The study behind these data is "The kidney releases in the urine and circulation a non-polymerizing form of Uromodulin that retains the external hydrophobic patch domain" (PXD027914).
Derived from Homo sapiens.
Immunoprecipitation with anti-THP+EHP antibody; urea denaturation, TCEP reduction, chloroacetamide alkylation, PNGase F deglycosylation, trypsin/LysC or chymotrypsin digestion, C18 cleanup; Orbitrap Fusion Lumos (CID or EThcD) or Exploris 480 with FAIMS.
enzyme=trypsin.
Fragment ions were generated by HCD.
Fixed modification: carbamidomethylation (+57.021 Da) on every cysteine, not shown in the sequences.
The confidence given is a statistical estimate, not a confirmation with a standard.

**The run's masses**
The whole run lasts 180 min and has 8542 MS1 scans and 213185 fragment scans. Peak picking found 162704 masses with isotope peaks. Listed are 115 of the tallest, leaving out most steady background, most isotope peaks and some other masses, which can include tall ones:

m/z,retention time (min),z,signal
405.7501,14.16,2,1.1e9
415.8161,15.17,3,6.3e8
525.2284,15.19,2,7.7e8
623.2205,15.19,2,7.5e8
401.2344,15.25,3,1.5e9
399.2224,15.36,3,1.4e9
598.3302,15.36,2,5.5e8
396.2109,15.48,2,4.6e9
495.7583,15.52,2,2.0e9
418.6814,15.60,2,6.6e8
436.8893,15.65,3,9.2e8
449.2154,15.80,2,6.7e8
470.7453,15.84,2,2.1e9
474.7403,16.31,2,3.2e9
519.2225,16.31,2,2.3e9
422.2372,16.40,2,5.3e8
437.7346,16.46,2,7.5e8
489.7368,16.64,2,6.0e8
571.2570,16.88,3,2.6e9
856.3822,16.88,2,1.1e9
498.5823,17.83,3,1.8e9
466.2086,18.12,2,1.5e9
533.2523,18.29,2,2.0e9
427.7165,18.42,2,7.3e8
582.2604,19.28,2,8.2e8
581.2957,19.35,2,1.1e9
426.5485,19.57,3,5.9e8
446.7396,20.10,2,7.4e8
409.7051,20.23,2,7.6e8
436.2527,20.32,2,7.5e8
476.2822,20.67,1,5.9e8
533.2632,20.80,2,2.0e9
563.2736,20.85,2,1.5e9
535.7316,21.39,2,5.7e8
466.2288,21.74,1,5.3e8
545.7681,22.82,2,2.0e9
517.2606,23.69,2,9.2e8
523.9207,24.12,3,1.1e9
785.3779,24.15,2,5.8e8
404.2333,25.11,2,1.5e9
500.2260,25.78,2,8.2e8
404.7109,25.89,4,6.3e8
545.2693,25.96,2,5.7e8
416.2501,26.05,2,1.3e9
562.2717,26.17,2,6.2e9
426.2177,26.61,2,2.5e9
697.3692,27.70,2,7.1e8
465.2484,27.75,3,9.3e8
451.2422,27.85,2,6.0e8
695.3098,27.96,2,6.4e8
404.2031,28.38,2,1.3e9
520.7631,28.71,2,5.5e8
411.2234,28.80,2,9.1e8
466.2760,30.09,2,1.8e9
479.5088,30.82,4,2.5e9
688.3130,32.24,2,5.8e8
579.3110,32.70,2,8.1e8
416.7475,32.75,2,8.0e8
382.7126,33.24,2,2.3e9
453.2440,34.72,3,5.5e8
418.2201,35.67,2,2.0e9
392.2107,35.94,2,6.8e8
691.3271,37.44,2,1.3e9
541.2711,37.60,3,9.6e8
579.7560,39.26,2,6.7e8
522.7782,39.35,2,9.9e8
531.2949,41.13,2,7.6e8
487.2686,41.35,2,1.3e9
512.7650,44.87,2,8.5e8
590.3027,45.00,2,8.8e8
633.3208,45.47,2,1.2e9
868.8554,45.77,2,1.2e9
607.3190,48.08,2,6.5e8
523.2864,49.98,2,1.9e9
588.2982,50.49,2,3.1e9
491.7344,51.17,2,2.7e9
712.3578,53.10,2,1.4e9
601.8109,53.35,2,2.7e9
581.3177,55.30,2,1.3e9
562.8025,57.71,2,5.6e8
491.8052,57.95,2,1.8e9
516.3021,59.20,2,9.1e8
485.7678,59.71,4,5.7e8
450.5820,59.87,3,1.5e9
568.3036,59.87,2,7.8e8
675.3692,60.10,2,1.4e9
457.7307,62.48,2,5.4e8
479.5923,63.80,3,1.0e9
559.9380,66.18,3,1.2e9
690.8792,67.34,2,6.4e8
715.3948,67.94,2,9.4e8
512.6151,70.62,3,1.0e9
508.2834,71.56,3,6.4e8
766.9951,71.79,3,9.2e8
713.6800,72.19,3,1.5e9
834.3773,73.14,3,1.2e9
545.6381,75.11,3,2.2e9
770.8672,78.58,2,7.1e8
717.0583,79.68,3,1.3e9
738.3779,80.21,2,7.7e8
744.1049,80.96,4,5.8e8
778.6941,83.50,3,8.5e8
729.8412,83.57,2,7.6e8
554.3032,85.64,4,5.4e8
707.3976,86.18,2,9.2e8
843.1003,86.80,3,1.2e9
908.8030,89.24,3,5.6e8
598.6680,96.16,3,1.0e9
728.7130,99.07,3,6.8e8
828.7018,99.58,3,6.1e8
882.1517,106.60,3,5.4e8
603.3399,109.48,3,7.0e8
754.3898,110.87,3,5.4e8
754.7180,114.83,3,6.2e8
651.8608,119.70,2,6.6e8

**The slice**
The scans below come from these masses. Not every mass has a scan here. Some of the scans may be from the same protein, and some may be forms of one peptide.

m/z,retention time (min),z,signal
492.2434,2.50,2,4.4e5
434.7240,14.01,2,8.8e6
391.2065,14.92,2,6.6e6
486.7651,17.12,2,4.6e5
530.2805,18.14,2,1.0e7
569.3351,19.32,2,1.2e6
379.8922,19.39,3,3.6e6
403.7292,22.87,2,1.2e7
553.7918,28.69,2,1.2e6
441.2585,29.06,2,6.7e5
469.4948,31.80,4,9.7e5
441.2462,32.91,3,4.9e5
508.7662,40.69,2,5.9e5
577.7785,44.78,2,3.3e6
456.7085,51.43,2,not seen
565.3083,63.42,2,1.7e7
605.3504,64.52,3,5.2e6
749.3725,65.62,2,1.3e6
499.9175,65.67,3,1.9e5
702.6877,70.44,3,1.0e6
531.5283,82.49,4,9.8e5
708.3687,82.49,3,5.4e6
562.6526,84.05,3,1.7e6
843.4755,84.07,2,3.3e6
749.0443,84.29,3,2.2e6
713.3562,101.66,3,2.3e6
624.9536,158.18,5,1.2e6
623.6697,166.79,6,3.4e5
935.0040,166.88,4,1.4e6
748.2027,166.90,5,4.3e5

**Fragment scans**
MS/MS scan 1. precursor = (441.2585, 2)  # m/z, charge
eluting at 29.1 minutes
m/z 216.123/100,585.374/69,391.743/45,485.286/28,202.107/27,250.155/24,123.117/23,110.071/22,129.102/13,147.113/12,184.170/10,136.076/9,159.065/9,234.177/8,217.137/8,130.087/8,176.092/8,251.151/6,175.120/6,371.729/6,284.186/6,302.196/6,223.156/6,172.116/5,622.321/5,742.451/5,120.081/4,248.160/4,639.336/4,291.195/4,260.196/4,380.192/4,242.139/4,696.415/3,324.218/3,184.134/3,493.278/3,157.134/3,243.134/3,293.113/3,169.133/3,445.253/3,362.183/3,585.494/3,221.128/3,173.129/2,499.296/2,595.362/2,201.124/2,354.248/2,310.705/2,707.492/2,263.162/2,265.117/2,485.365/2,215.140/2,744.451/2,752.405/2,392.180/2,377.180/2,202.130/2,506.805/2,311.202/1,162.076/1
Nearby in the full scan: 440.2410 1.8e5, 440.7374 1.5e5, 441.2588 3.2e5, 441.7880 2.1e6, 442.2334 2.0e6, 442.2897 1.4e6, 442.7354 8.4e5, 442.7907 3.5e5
Identified fragments:
147.113,y1 +K
260.196,y2 +L
744.451,y6
251.151,b2 +HL
380.192,b3 +E
493.278,b4 +I
622.321,b5 +E
129.102,y1-18
130.087,y1-17
362.183,b3-18
223.156,a2
110.071,H immonium
Likeliest peptide: HLEIELK
Certainty: fair
From: Desmoplakin (DSP, P15924), if the peptide is right

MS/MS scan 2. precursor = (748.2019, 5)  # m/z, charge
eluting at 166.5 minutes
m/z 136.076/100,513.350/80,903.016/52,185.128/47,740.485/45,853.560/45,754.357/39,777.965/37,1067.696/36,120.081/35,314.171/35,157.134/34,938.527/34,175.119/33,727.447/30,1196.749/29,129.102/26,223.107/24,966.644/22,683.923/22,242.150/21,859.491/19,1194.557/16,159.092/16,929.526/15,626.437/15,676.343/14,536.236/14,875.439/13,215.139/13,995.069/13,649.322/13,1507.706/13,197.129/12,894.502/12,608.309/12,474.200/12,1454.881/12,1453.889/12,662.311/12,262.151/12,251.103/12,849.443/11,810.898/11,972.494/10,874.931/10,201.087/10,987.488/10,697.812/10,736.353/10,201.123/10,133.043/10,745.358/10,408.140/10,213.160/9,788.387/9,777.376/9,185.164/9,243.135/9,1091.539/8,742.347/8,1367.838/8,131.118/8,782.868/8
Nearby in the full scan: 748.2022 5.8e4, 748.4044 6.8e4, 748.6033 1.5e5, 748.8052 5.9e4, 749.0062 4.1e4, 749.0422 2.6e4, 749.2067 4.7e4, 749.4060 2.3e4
Identified fragments:
175.119,y1 +R
513.350,y4 +PIK
626.437,y5 +I
740.485,y6 +N
853.560,y7 +L
966.644,y8 +L
1067.696,y9 +T
1196.749,y10 +E
683.923,y12^2 +GL
1453.889,y13 +S
727.447,y13^2
777.965,y14^2 +T
859.491,y15^2 +Y
903.016,y16^2 +S
938.527,y17^2 +A
995.069,y18^2 +L
185.128,b2 +IA
314.171,b3 +E
972.494,b9
608.309,b11^2 +KD
1507.706,b13 +YE
754.357,b13^2
810.898,b14^2 +L
874.931,b15^2 +Q
894.502,y16-17^2
929.526,y17-18^2
745.358,b13-18^2
157.134,a2
197.129,internal TL-18
201.087,internal AE
201.123,internal SI
215.139,internal TL
223.107,internal SY-28
242.150,internal LQ
243.135,internal EL
251.103,internal SY
408.140,internal DYE
474.200,internal AELC
536.236,internal KDYE
133.043,C(cam) immonium
136.076,Y immonium
875.439,b15^2 isotope
1454.881,y13 isotope
Likeliest peptide: IAELCANSIKDYELQLASYTSGLETLLNIPIKR
Certainty: firm
From: Desmoplakin (DSP, P15924)

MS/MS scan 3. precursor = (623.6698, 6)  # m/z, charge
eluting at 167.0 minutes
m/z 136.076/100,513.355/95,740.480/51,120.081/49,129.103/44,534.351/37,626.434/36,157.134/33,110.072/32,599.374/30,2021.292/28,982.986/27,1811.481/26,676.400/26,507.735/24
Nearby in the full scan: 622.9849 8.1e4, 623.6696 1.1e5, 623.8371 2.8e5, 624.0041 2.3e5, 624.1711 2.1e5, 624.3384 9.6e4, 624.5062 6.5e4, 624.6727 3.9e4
The same neutral mass as scan 2, at another charge. Recurring here: scan 2's y4, y5 and y6.
Identified fragments:
513.355,y4
626.434,y5 +I
740.480,y6 +N
534.351,y9^2 +TLL
157.134,a2
136.076,Y immonium
Likeliest peptide: IAELCANSIKDYELQLASYTSGLETLLNIPIKR
Certainty: tentative
From: Desmoplakin (DSP, P15924), if the peptide is right

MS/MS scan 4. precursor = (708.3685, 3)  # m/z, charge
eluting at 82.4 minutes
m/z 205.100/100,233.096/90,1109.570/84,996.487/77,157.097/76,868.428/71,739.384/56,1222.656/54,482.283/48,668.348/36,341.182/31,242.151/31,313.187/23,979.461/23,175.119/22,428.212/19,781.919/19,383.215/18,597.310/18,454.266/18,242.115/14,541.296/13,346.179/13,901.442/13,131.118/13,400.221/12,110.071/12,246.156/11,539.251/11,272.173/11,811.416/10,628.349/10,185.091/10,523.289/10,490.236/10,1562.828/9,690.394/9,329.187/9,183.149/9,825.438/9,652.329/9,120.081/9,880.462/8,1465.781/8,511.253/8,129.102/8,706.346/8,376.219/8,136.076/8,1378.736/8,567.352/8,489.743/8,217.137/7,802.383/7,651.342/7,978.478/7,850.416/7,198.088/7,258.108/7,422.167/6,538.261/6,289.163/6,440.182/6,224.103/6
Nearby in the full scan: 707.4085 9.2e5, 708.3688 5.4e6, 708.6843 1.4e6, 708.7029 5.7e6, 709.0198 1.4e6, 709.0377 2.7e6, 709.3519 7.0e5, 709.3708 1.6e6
Identified fragments:
175.119,y1 +R
246.156,y2 +A
383.215,y3 +H
482.283,y4 +V
597.310,y5 +D
668.348,y6 +A
739.384,y7 +A
868.428,y8 +E
996.487,y9 +Q
1109.570,y10 +L
1222.656,y11 +I
1378.736,y13 +GV
1465.781,y14 +S
1562.828,y15 +P
781.919,y15^2
825.438,y16^2 +S
233.096,b2 +TM
346.179,b3 +I
802.383,b8
901.442,b9 +V
850.416,y8-18
978.478,y9-18
979.461,y9-17
489.743,y9-18^2
490.236,y9-17^2
880.462,y17-18^2
205.100,a2
129.102,internal GV-28
157.097,internal GV
185.091,internal SP
224.103,internal PSG-18
242.115,internal PSG
242.151,internal IQ
258.108,internal QE
341.182,internal PSGV
454.266,internal PSGVI
567.352,internal PSGVIL
110.071,H immonium
Likeliest peptide: TMIQSPSGVILQEAADVHAR
Certainty: firm
From: Desmoplakin (DSP, P15924)

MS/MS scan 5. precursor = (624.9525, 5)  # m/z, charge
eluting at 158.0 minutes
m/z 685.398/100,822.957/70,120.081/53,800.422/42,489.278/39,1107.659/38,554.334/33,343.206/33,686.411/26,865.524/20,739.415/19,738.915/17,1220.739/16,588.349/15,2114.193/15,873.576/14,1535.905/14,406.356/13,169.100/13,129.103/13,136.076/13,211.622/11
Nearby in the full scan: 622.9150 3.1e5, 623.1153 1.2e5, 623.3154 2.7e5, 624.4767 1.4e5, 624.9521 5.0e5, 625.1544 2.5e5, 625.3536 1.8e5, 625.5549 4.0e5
Identified fragments:
489.278,y4
588.349,y5 +V
685.398,y6 +P
343.206,y6^2
800.422,y7 +D
865.524,b9
1107.659,b11 +LE
554.334,b11^2
1220.739,b12 +L
822.957,b16-17^2
120.081,F immonium
Likeliest peptide: IGLVRPGTALELLEAQAATGFIVDPVSNLR
Certainty: tentative
From: Desmoplakin (DSP, P15924), if the peptide is right

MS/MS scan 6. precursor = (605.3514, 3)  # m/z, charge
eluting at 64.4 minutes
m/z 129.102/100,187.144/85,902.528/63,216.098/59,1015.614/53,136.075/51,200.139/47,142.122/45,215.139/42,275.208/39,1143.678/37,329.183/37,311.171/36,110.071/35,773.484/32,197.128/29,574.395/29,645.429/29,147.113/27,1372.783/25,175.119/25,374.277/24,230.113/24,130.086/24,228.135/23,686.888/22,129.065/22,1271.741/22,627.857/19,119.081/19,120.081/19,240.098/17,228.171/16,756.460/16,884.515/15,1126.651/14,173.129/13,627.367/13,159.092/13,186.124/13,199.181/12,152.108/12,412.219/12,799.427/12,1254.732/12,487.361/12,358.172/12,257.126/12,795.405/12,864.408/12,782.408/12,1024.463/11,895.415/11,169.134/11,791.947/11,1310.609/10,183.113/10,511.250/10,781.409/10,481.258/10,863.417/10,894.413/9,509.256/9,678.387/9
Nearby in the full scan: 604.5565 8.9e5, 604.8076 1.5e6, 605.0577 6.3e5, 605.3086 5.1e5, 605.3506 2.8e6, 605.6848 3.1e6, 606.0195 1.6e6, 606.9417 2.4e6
Identified fragments:
147.113,y1 +K
275.208,y2 +K
374.277,y3 +V
487.361,y4 +I
574.395,y5 +S
645.429,y6 +A
773.484,y7 +Q
902.528,y8 +E
1015.614,y9 +L
1143.678,y10 +Q
1271.741,y11 +Q
1372.783,y12 +T
686.888,y12^2
215.139,b2 +IT
329.183,b3 +N
799.427,b7
129.102,y1-18
130.086,y1-17
756.460,y7-17
884.515,y8-18
1126.651,y10-17
627.367,y11-18^2
627.857,y11-17^2
678.387,y12-17^2
791.947,y14-17^2
197.128,b2-18
311.171,b3-18
781.409,b7-18
782.408,b7-17
187.144,a2
200.139,internal NL-28
216.098,internal TN
228.135,internal NL
228.171,internal VK
230.113,internal TQ
257.126,internal QQ
358.172,internal TQQ
Likeliest peptide: ITNLTQQLEQASIVKK
Certainty: firm
From: Desmoplakin (DSP, P15924)

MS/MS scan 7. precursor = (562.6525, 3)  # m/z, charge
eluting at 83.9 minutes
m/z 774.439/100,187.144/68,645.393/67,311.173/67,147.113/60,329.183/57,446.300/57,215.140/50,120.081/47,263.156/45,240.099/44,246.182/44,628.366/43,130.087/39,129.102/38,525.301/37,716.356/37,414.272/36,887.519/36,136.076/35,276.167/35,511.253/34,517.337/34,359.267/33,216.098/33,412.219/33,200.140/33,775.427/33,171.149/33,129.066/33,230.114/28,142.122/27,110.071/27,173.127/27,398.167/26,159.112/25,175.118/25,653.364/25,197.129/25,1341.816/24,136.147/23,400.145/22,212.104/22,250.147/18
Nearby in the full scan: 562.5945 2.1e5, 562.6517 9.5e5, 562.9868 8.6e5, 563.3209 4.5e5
Relative to scan 6, this peptide measures about 128.10 Da lighter. The peaks in common include scan 6's b2, b3 and y1. Moved by the same mass: that scan's y3 to 246.182 (y2 here), y4 to 359.267 (y3 here), y5 to 446.300 (y4 here), y6 to 517.337 (y5 here), y7 to 645.393 (y6 here).
Identified fragments:
147.113,y1 +K
246.182,y2 +V
359.267,y3 +I
446.300,y4 +S
517.337,y5 +A
645.393,y6 +Q
774.439,y7 +E
887.519,y8 +L
215.140,b2 +IT
329.183,b3 +N
129.102,y1-18
130.087,y1-17
628.366,y6-17
197.129,b2-18
311.173,b3-18
525.301,b5-18
653.364,b6-18
187.144,a2
212.104,internal TQ-18
216.098,internal TN
230.114,internal TQ
Likeliest peptide: ITNLTQQLEQASIVK
Certainty: firm
From: Desmoplakin (DSP, P15924)

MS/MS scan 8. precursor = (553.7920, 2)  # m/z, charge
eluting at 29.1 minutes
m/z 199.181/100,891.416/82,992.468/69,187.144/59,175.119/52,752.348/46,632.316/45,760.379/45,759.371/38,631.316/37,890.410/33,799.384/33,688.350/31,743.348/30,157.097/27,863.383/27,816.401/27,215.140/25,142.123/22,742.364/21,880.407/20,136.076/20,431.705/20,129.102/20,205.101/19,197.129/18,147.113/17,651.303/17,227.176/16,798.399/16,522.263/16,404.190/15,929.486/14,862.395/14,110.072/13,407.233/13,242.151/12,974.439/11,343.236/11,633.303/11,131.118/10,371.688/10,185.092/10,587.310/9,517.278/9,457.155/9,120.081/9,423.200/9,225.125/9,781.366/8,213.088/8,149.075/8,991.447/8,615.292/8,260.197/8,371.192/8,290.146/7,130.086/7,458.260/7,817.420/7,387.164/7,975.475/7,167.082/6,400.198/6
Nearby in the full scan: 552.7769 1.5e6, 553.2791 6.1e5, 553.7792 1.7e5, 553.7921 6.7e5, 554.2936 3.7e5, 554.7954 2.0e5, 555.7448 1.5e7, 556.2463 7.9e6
Identified fragments:
147.113,y1 +K
260.197,y2 +L
407.233,y3 +M(+15.99)
522.263,y4 +D
651.303,y5 +E
752.348,y6 +T
880.407,y7 +Q
227.176,b2 +IL
129.102,y1-18
130.086,y1-17
343.236,y3-64
458.260,y4-64
688.350,y6-64
862.395,y7-18
863.383,y7-17
431.705,y7-18^2
975.475,y8-18
199.181,a2
Likeliest peptide: ILQTEDM(+15.99)LK
Certainty: firm
From: Desmoplakin (DSP, P15924)

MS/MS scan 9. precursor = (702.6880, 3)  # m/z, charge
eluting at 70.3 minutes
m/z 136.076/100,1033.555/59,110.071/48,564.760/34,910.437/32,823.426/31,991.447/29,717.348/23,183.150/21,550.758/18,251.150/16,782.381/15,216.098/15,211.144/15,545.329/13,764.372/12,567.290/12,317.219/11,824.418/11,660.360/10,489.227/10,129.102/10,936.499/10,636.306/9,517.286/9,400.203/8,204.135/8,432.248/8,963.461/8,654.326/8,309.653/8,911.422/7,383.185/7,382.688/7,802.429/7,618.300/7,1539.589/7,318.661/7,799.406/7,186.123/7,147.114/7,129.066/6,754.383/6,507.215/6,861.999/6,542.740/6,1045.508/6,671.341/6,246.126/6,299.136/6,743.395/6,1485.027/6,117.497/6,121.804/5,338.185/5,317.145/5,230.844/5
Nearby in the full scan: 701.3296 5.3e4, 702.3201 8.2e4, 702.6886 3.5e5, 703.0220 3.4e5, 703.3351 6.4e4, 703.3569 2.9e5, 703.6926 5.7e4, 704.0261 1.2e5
Identified fragments:
147.114,y1 +K
204.135,y2 +G
317.219,y3 +L
432.248,y4 +D
545.329,y5 +L
660.360,y6 +D
823.426,y7 +Y
936.499,y8 +L
1033.555,y9 +P
517.286,y9^2
251.150,b2 +IH
338.185,b3 +S
567.290,b5 +QT
654.326,b6 +S
782.381,b7 +Q
910.437,b8 +Q
129.102,y1-18
186.123,y2-18
636.306,b6-18
318.661,b6-18^2
764.372,b7-18
382.688,b7-18^2
383.185,b7-17^2
754.383,a7
183.150,internal PL-28
211.144,internal PL
216.098,internal SQ
299.136,internal SQT-18
317.145,internal SQT
717.348,internal PLYDLD
110.071,H immonium
136.076,Y immonium
Likeliest peptide: IHSQTSQQYPLYDLDLGK
Certainty: firm
From: Desmoplakin (DSP, P15924)

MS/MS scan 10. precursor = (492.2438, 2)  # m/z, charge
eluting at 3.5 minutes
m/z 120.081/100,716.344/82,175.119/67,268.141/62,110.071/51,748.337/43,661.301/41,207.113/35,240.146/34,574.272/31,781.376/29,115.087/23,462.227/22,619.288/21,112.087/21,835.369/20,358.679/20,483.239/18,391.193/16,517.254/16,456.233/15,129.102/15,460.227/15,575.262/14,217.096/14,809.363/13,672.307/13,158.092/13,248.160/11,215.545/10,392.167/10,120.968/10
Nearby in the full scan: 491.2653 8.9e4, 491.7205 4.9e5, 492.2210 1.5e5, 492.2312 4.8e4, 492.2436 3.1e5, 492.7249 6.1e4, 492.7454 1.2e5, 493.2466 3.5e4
Identified fragments:
175.119,y1 +R
456.233,y4 +GSH
619.288,y5 +Y
716.344,y6 +P
358.679,y6^2
268.141,b2 +(-17.03)-QR
672.307,b6
809.363,b7 +H
158.092,y1-17
240.146,a2
781.376,a7
483.239,p-18^2
110.071,H immonium
112.087,R-17 immonium
Likeliest peptide: (-17.03)-QRPYGSHR
Certainty: firm
From: Desmoplakin (DSP, P15924)
Likely interfering peptide: FSSSGGGGGGGR/2 at m/z 491.72, with y6 460.227, y8 574.272, y9 661.301, y11 835.369

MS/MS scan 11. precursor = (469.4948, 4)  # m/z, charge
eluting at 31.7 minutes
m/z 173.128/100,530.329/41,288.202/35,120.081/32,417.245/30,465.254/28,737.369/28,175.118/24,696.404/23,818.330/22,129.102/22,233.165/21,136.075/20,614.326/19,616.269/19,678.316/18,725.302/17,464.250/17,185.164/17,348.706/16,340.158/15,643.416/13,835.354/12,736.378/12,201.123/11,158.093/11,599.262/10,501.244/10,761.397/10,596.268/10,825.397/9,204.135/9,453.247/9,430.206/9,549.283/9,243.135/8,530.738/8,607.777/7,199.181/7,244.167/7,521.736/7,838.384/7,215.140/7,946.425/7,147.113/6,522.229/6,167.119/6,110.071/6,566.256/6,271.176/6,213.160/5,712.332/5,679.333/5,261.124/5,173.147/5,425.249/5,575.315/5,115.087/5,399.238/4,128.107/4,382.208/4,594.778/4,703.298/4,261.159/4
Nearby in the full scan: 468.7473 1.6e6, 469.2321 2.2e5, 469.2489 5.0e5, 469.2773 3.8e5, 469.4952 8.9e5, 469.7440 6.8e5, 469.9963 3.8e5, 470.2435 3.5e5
Identified fragments:
175.118,y1 +R
288.202,y2 +L
417.245,y3 +E
530.329,y4 +L
643.416,y5 +I
430.206,b4
501.244,b5 +A
616.269,b6 +D
703.298,b7 +S
818.330,b8 +D
946.425,b9 +K
530.738,b10^2 +N
566.256,b11^2 +A
158.093,y1-17
271.176,y2-17
399.238,y3-18
521.736,b10-18^2
522.229,b10-17^2
607.777,b12-18^2
Likeliest peptide: GRSEADSDKNATILELR
Certainty: firm
From: Desmoplakin (DSP, P15924)

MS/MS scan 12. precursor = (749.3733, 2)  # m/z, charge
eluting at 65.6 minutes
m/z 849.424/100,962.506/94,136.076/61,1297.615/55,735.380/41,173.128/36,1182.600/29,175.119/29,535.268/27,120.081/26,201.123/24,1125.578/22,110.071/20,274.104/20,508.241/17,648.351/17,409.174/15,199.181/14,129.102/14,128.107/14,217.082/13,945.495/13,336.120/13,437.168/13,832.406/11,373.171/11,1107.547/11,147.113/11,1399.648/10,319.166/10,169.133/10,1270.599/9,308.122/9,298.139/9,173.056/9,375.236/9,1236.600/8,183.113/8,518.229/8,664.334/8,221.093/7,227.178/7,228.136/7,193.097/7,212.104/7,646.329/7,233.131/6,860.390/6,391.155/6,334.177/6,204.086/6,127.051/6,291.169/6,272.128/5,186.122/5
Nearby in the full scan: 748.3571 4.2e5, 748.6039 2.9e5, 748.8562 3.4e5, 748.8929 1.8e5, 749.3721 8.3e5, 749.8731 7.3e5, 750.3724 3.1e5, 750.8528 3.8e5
Identified fragments:
175.119,y1 +R
375.236,y3 +TV
535.268,y4 +C
648.351,y5 +L
735.380,y6 +S
849.424,y7 +N
962.506,y8 +L
1125.578,y9 +Y
1182.600,y10 +G
1297.615,y11 +D
201.123,b2 +VT
373.171,b4 +DG
832.406,y7-17
945.495,y8-17
1107.547,y9-18
183.113,b2-18
298.139,b3-18
518.229,b5-18
173.128,a2
173.056,internal DG
193.097,internal GY-28
217.082,internal TD
221.093,internal GY
228.136,internal LN
274.104,internal TDG
334.177,internal GYL
336.120,internal DGY
437.168,internal TDGY
136.076,Y immonium
Likeliest peptide: VTDGYLNSLCTVR
Certainty: firm
From: Desmoplakin (DSP, P15924)

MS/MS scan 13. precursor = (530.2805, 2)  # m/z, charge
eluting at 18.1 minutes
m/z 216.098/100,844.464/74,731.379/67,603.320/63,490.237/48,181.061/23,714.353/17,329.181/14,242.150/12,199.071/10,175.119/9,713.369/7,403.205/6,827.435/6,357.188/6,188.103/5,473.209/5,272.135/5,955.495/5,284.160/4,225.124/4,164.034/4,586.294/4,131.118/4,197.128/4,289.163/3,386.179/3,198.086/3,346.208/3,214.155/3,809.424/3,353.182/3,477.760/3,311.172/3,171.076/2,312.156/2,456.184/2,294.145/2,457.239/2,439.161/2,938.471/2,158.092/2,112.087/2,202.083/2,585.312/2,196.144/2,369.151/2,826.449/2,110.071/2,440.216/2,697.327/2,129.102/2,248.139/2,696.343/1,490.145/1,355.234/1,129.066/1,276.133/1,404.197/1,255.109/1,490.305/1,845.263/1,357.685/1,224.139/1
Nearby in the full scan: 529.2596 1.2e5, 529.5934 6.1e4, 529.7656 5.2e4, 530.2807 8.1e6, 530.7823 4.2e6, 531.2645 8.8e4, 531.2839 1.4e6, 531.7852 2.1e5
Identified fragments:
175.119,y1 +R
289.163,y2 +N
403.205,y3 +N
490.237,y4 +S
603.320,y5 +I
731.379,y6 +Q
844.464,y7 +L
216.098,b2 +SQ
329.181,b3 +L
457.239,b4 +Q
158.092,y1-17
272.135,y2-17
386.179,y3-17
473.209,y4-17
585.312,y5-18
586.294,y5-17
713.369,y6-18
714.353,y6-17
357.188,y6-18^2
826.449,y7-18
827.435,y7-17
955.495,y8-17
477.760,y8-18^2
198.086,b2-18
199.071,b2-17
311.172,b3-18
312.156,b3-17
440.216,b4-17
188.103,a2
202.083,internal SN
214.155,internal QL-28
242.150,internal QL
355.234,internal LQI
112.087,R-17 immonium
Likeliest peptide: SQLQISNNR
Certainty: firm
From: Desmoplakin (DSP, P15924)

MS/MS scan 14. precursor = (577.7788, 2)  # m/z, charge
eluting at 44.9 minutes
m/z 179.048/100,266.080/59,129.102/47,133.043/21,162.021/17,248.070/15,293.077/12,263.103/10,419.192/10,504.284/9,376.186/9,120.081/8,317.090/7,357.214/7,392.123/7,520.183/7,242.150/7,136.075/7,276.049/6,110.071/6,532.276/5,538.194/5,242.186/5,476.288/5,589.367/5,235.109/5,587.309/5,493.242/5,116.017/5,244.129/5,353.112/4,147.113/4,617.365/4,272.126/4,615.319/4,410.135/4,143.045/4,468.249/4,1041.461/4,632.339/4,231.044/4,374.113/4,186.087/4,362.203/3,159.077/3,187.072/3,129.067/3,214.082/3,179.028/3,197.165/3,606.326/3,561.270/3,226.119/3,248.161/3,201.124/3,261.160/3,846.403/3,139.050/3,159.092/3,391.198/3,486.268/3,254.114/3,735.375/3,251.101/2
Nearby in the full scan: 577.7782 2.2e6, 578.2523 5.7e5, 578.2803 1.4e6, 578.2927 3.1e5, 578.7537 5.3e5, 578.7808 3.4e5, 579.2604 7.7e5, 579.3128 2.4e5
Identified fragments:
179.048,y1 +C
266.080,y2 +S
353.112,y3 +S
410.135,y4 +G
538.194,y5 +Q
1041.461,y9
242.186,b2 +IK
357.214,b3 +D
504.284,b4 +F
617.365,b5 +L
248.070,y2-18
392.123,y4-18
520.183,y5-18
486.268,b4-18
476.288,a4
589.367,a5
186.087,internal QG
235.109,internal DF-28
242.150,internal LQ
244.129,internal KD
261.160,internal FL
263.103,internal DF
376.186,internal DFL
391.198,internal KDF
120.081,F immonium
133.043,C(cam) immonium
Likeliest peptide: IKDFLQGSSC
Certainty: firm
From: Desmoplakin (DSP, P15924)

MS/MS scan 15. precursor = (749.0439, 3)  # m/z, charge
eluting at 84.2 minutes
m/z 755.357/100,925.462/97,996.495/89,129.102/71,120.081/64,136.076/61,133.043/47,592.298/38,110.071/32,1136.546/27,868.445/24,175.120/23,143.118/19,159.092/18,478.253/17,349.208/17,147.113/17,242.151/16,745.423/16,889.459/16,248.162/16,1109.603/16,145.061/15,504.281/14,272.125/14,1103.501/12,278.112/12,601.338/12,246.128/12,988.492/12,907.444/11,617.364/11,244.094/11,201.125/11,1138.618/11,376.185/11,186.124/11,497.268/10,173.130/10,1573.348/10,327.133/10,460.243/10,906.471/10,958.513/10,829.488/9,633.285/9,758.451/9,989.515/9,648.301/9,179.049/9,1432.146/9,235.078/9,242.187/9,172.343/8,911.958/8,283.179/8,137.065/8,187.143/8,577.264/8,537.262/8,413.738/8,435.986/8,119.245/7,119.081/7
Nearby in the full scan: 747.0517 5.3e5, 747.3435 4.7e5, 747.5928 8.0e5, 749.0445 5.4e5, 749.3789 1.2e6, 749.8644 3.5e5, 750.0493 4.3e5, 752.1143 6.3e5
Against scan 14, this peptide measures about 1090.57 Da heavier. The peaks in common include that scan's b2, b4 and b5.
Identified fragments:
147.113,y1 +K
248.162,y2 +T
349.208,y3 +T
478.253,y4 +E
592.298,y5 +N
755.357,y6 +Y
868.445,y7 +I
925.462,y8 +G
996.495,y9 +A
1109.603,y10 +I
242.187,b2 +IK
504.281,b4 +DF
617.364,b5 +L
745.423,b6 +Q
1136.546,b10
129.102,y1-18
460.243,y4-18
907.444,y8-18
958.513,b9-18
145.061,internal GS
242.151,internal LQ
244.094,internal NE
278.112,internal YN
376.185,internal DFL
120.081,F immonium
133.043,C(cam) immonium
136.076,Y immonium
Likeliest peptide: IKDFLQGSSCIAGIYNETTK
Certainty: firm
From: Desmoplakin (DSP, P15924)

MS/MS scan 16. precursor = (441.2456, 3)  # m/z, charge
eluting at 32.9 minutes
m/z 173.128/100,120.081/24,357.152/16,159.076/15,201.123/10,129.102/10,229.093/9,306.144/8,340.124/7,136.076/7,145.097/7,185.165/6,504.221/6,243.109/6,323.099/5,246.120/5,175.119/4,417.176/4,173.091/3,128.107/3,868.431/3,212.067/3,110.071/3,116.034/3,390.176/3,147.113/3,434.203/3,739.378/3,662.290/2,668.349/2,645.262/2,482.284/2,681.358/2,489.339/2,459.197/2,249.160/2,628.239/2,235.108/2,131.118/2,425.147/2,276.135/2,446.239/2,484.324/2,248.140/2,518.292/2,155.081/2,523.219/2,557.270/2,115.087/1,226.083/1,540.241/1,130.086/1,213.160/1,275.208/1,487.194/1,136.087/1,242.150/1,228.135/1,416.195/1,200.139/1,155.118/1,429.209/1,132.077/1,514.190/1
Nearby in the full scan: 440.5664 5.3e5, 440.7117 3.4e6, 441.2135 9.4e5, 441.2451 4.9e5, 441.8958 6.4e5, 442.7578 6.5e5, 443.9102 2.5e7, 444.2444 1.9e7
Relative to scan 4, this peptide measures about 801.37 Da lighter. The peaks in common include that scan's y1, y4, y6, y7 and y8.
Identified fragments:
175.119,y1 +R
482.284,y4 +VHA
668.349,y6 +AD
739.378,y7 +A
868.431,y8 +E
213.160,b2 +VI
185.165,a2
110.071,H immonium
Likeliest peptide: VILQEAADVHAR
Certainty: fair
From: Desmoplakin (DSP, P15924), if the peptide is right

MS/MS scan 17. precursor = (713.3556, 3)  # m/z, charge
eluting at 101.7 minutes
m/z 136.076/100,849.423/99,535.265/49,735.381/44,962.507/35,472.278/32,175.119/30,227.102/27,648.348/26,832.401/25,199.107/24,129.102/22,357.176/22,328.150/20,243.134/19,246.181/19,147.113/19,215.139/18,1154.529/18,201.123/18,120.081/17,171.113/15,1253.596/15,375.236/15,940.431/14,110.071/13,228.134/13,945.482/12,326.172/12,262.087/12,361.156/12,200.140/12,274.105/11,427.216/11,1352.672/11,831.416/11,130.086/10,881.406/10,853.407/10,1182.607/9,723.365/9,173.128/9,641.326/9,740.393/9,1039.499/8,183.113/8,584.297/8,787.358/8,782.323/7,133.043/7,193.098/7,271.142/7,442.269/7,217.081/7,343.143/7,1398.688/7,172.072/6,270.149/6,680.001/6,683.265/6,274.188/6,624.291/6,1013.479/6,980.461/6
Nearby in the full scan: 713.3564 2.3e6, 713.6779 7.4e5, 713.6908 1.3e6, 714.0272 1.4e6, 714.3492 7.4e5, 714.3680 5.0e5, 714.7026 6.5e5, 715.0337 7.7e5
Against scan 12, the neutral mass is about 640.31 Da heavier. The peaks in common include that scan's y1, y3, y4, y5, y6, y7 and y8.
Identified fragments:
175.119,y1 +R
274.188,y2 +V
375.236,y3 +T
535.265,y4 +C
648.348,y5 +L
735.381,y6 +S
849.423,y7 +N
962.507,y8 +L
243.134,b2 +LE
357.176,b3 +N
584.297,b5 +IN
641.326,b6 +G
740.393,b7 +V
831.416,y7-18
832.401,y7-17
945.482,y8-17
723.365,b7-17
215.139,a2
172.072,internal NG
173.128,internal VT-28
183.113,internal VT-18
200.140,internal NI-28
201.123,internal VT
217.081,internal TD
228.134,internal NI
262.087,internal CT
271.142,internal NGV
274.105,internal TDG
343.143,internal SLC-18
361.156,internal SLC
133.043,C(cam) immonium
136.076,Y immonium
Likeliest peptide: LENINGVTDGYLNSLCTVR
Certainty: firm
From: Desmoplakin (DSP, P15924)
Likely interfering peptide: TPEVTCVVVDVSHEDPEVK/3 at m/z 713.68, with y1 147.113, b2 199.107, y2 246.181, b3 328.150, b4 427.216, y4 472.278, y7 853.407, y8 940.431, y9 1039.499, y10 1154.529, y11 1253.596, y12 1352.672

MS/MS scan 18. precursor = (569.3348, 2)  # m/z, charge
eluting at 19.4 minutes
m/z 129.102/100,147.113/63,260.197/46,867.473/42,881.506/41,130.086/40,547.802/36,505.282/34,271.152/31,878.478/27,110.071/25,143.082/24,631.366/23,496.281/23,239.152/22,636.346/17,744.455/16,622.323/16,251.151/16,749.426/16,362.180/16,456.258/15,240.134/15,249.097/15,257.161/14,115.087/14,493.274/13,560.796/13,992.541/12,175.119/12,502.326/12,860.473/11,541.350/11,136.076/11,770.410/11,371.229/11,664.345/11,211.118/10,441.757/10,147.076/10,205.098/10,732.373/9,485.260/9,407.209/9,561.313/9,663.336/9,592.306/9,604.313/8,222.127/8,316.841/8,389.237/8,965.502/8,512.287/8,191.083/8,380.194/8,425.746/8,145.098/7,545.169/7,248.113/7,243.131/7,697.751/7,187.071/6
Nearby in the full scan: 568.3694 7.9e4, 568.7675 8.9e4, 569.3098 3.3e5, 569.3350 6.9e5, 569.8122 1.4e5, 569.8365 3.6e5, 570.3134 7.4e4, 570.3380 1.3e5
Identified fragments:
147.113,y1 +K
260.197,y2 +L
389.237,y3 +E
502.326,y4 +I
631.366,y5 +E
744.455,y6 +L
881.506,y7 +H
505.282,y8^2 +Q
257.161,b2 +KQ
636.346,b5 +HLE
749.426,b6 +I
878.478,b7 +E
496.281,b8^2 +L
129.102,y1-18
130.086,y1-17
371.229,y3-18
992.541,y8-17
239.152,b2-18
240.134,b2-17
860.473,b7-18
243.131,internal LE
251.151,internal HL
362.180,internal HLE-18
380.194,internal HLE
485.260,internal LEIE
493.274,internal HLEI
110.071,H immonium
Likeliest peptide: KQHLEIELK
Certainty: firm
From: Desmoplakin (DSP, P15924)

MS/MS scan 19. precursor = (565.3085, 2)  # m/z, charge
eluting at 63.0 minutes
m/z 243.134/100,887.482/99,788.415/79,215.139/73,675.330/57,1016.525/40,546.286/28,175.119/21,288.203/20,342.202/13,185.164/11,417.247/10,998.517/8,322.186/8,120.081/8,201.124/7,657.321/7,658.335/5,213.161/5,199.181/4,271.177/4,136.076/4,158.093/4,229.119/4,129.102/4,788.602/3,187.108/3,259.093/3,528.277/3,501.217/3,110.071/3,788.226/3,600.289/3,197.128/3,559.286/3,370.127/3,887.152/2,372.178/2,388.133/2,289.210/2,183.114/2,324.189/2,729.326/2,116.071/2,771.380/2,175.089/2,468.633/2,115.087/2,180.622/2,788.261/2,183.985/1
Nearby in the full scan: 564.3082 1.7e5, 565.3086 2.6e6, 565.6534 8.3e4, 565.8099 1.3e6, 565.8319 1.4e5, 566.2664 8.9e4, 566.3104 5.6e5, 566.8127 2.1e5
Identified fragments:
175.119,y1 +R
288.203,y2 +L
417.247,y3 +E
546.286,y4 +E
675.330,y5 +E
788.415,y6 +L
887.482,y7 +V
1016.525,y8 +E
243.134,b2 +IE
342.202,b3 +V
158.093,y1-17
271.177,y2-17
528.277,y4-18
657.321,y5-18
998.517,y8-18
324.189,b3-18
215.139,a2
185.164,internal VL-28
201.124,internal EV-28
213.161,internal VL
229.119,internal EV
259.093,internal EE
370.127,internal EEE-18
372.178,internal LEE
388.133,internal EEE
501.217,internal LEEE
Likeliest peptide: IEVLEEELR
Certainty: firm
From: Desmoplakin (DSP, P15924)

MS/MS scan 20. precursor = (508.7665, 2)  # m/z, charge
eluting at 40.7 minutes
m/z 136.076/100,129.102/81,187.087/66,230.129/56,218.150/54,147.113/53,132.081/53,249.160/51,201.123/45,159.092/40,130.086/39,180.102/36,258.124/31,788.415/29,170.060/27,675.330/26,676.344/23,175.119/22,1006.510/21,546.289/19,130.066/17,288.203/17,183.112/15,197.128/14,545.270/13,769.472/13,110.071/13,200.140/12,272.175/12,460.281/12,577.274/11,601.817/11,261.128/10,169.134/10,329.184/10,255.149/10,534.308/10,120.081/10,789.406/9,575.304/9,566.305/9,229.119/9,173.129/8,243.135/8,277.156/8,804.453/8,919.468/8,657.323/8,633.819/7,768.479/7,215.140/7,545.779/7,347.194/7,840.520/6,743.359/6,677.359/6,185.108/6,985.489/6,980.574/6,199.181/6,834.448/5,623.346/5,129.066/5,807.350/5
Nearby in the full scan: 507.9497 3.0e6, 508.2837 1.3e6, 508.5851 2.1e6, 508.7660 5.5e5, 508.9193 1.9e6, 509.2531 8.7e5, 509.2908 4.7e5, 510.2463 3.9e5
Against scan 19, this peptide measures about 113.08 Da lighter. Shared peaks include that scan's y1, y2, y4, y5 and y6. Shifted by that mass: that scan's b3 to 229.119 (b2 here).
Identified fragments:
175.119,y1 +R
288.203,y2 +L
546.289,y4 +EE
675.330,y5 +E
788.415,y6 +L
229.119,b2 +EV
657.323,y5-18
201.123,a2
Likeliest peptide: EVLEEELR
Certainty: fair
From: Desmoplakin (DSP, P15924), if the peptide is right

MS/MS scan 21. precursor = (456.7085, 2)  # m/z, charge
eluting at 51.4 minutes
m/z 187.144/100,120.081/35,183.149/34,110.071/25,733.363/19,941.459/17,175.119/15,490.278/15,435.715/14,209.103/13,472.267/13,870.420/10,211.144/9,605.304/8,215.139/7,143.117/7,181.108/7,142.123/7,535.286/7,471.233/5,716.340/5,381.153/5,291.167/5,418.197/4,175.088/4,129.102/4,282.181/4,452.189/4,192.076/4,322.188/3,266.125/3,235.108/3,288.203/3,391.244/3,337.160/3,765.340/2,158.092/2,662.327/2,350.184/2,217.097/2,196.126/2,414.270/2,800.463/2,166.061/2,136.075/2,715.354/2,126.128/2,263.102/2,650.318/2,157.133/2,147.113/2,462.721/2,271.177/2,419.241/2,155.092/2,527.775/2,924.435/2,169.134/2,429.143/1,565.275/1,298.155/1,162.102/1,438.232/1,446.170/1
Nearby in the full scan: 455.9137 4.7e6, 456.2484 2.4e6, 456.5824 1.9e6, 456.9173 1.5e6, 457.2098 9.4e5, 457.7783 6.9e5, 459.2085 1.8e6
Identified fragments:
147.113,y1 +K
291.167,y3 +SG
438.232,y4 +F
535.286,y5 +P
650.318,y6 +D
765.340,y7 +D
263.102,b2 +FD
129.102,y1-18
235.108,a2
120.081,F immonium
Likeliest peptide: FDDPFSGK
Certainty: good
From: Desmoplakin (DSP, P15924)

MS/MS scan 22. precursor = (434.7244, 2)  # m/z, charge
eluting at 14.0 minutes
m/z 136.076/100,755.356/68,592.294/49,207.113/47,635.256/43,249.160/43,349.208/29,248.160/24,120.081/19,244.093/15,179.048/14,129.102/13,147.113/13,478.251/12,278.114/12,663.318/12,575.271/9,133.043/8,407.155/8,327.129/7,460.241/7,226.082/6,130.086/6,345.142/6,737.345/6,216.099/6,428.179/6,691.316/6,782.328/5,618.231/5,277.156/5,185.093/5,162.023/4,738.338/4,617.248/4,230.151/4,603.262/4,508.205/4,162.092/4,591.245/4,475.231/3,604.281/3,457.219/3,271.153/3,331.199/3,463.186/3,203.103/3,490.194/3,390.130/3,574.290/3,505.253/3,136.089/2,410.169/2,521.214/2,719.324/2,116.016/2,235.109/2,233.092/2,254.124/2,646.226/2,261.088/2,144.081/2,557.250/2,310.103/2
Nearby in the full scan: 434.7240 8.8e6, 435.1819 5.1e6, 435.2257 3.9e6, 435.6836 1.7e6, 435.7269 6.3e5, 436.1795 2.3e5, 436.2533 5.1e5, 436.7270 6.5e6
Against scan 15, this peptide measures about 1376.68 Da lighter. The peaks in common include that scan's y1, y2, y3, y4, y5 and y6.
Identified fragments:
147.113,y1 +K
248.160,y2 +T
349.208,y3 +T
478.251,y4 +E
592.294,y5 +N
755.356,y6 +Y
277.156,b2 +IY
129.102,y1-18
130.086,y1-17
230.151,y2-18
331.199,y3-18
460.241,y4-18
575.271,y5-17
737.345,y6-18
249.160,a2
185.093,internal TT-18
203.103,internal TT
216.099,internal NE-28
226.082,internal NE-18
244.093,internal NE
278.114,internal YN
327.129,internal NET-18
345.142,internal NET
407.155,internal YNE
508.205,internal YNET
136.076,Y immonium
Likeliest peptide: IYNETTK
Certainty: firm
From: Desmoplakin (DSP, P15924)

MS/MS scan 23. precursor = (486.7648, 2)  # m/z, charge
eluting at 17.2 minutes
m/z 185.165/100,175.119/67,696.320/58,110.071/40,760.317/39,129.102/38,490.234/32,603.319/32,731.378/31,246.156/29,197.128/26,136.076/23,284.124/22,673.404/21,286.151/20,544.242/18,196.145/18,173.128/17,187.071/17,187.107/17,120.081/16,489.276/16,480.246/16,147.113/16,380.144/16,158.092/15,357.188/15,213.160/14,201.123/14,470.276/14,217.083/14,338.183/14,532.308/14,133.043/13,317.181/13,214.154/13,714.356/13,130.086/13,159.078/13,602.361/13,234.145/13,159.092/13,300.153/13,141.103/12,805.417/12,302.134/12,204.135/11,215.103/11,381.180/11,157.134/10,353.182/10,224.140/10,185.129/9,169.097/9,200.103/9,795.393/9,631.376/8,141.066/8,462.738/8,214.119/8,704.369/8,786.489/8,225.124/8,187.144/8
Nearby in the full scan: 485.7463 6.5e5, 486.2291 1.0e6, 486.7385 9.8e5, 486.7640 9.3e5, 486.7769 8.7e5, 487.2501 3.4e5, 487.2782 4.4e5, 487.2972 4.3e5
Against scan 13, this peptide measures about 87.03 Da lighter. Shared peaks include scan 13's y1, y4, y5 and y6.
Identified fragments:
175.119,y1 +R
490.234,y4 +SNN
603.319,y5 +I
731.378,y6 +Q
158.092,y1-17
714.356,y6-17
357.188,y6-18^2
224.140,b2-18
225.124,b2-17
353.182,b3-17
214.154,a2
Likeliest peptide: QLQISNNR
Certainty: firm
From: Desmoplakin (DSP, P15924)

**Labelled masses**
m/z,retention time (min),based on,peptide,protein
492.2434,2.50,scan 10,(-17.03)-QRPYGSHR,DSP
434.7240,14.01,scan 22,IYNETTK,DSP
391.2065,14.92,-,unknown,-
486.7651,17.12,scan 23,QLQISNNR,DSP
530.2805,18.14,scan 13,SQLQISNNR,DSP
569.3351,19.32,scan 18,KQHLEIELK,DSP
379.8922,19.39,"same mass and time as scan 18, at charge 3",KQHLEIELK,DSP
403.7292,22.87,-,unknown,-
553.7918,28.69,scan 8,ILQTEDM(+15.99)LK,DSP
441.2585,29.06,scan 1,HLEIELK (uncertain),"DSP, if the peptide is right"
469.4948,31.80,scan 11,GRSEADSDKNATILELR,DSP
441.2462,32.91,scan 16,VILQEAADVHAR (uncertain),"DSP, if the peptide is right"
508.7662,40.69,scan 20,EVLEEELR (uncertain),"DSP, if the peptide is right"
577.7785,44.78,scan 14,IKDFLQGSSC,DSP
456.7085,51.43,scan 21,FDDPFSGK,DSP
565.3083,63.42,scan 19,IEVLEEELR,DSP
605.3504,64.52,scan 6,ITNLTQQLEQASIVKK,DSP
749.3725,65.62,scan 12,VTDGYLNSLCTVR,DSP
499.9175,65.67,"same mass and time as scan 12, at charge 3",VTDGYLNSLCTVR,DSP
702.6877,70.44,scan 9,IHSQTSQQYPLYDLDLGK,DSP
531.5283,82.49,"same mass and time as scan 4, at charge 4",TMIQSPSGVILQEAADVHAR,DSP
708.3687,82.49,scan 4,TMIQSPSGVILQEAADVHAR,DSP
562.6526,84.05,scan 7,ITNLTQQLEQASIVK,DSP
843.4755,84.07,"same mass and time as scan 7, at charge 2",ITNLTQQLEQASIVK,DSP
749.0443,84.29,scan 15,IKDFLQGSSCIAGIYNETTK,DSP
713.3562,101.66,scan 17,LENINGVTDGYLNSLCTVR,DSP
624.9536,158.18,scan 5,IGLVRPGTALELLEAQAATGFIVDPVSNLR (uncertain),"DSP, if the peptide is right"
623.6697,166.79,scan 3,IAELCANSIKDYELQLASYTSGLETLLNIPIKR (uncertain),"DSP, if the peptide is right"
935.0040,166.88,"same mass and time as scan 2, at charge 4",IAELCANSIKDYELQLASYTSGLETLLNIPIKR,DSP
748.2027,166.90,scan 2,IAELCANSIKDYELQLASYTSGLETLLNIPIKR,DSP

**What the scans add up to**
- Scans 2, 4, 6, 7, 8, 9, 10, 11, 12, 13, 14, 15, 17, 18, 19, 21, 22 and 23: 18 peptides of Desmoplakin (DSP, P15924). These scans cover residues 753-771, 777-785, 838-855, 950-1002, 1034-1042, 1288-1296, 1612-1627, 1737-1762, 1944-1951, 2096-2103 and 2250-2269 of its 2871 residues. Scans 1, 3, 5, 16 and 20 may belong here too.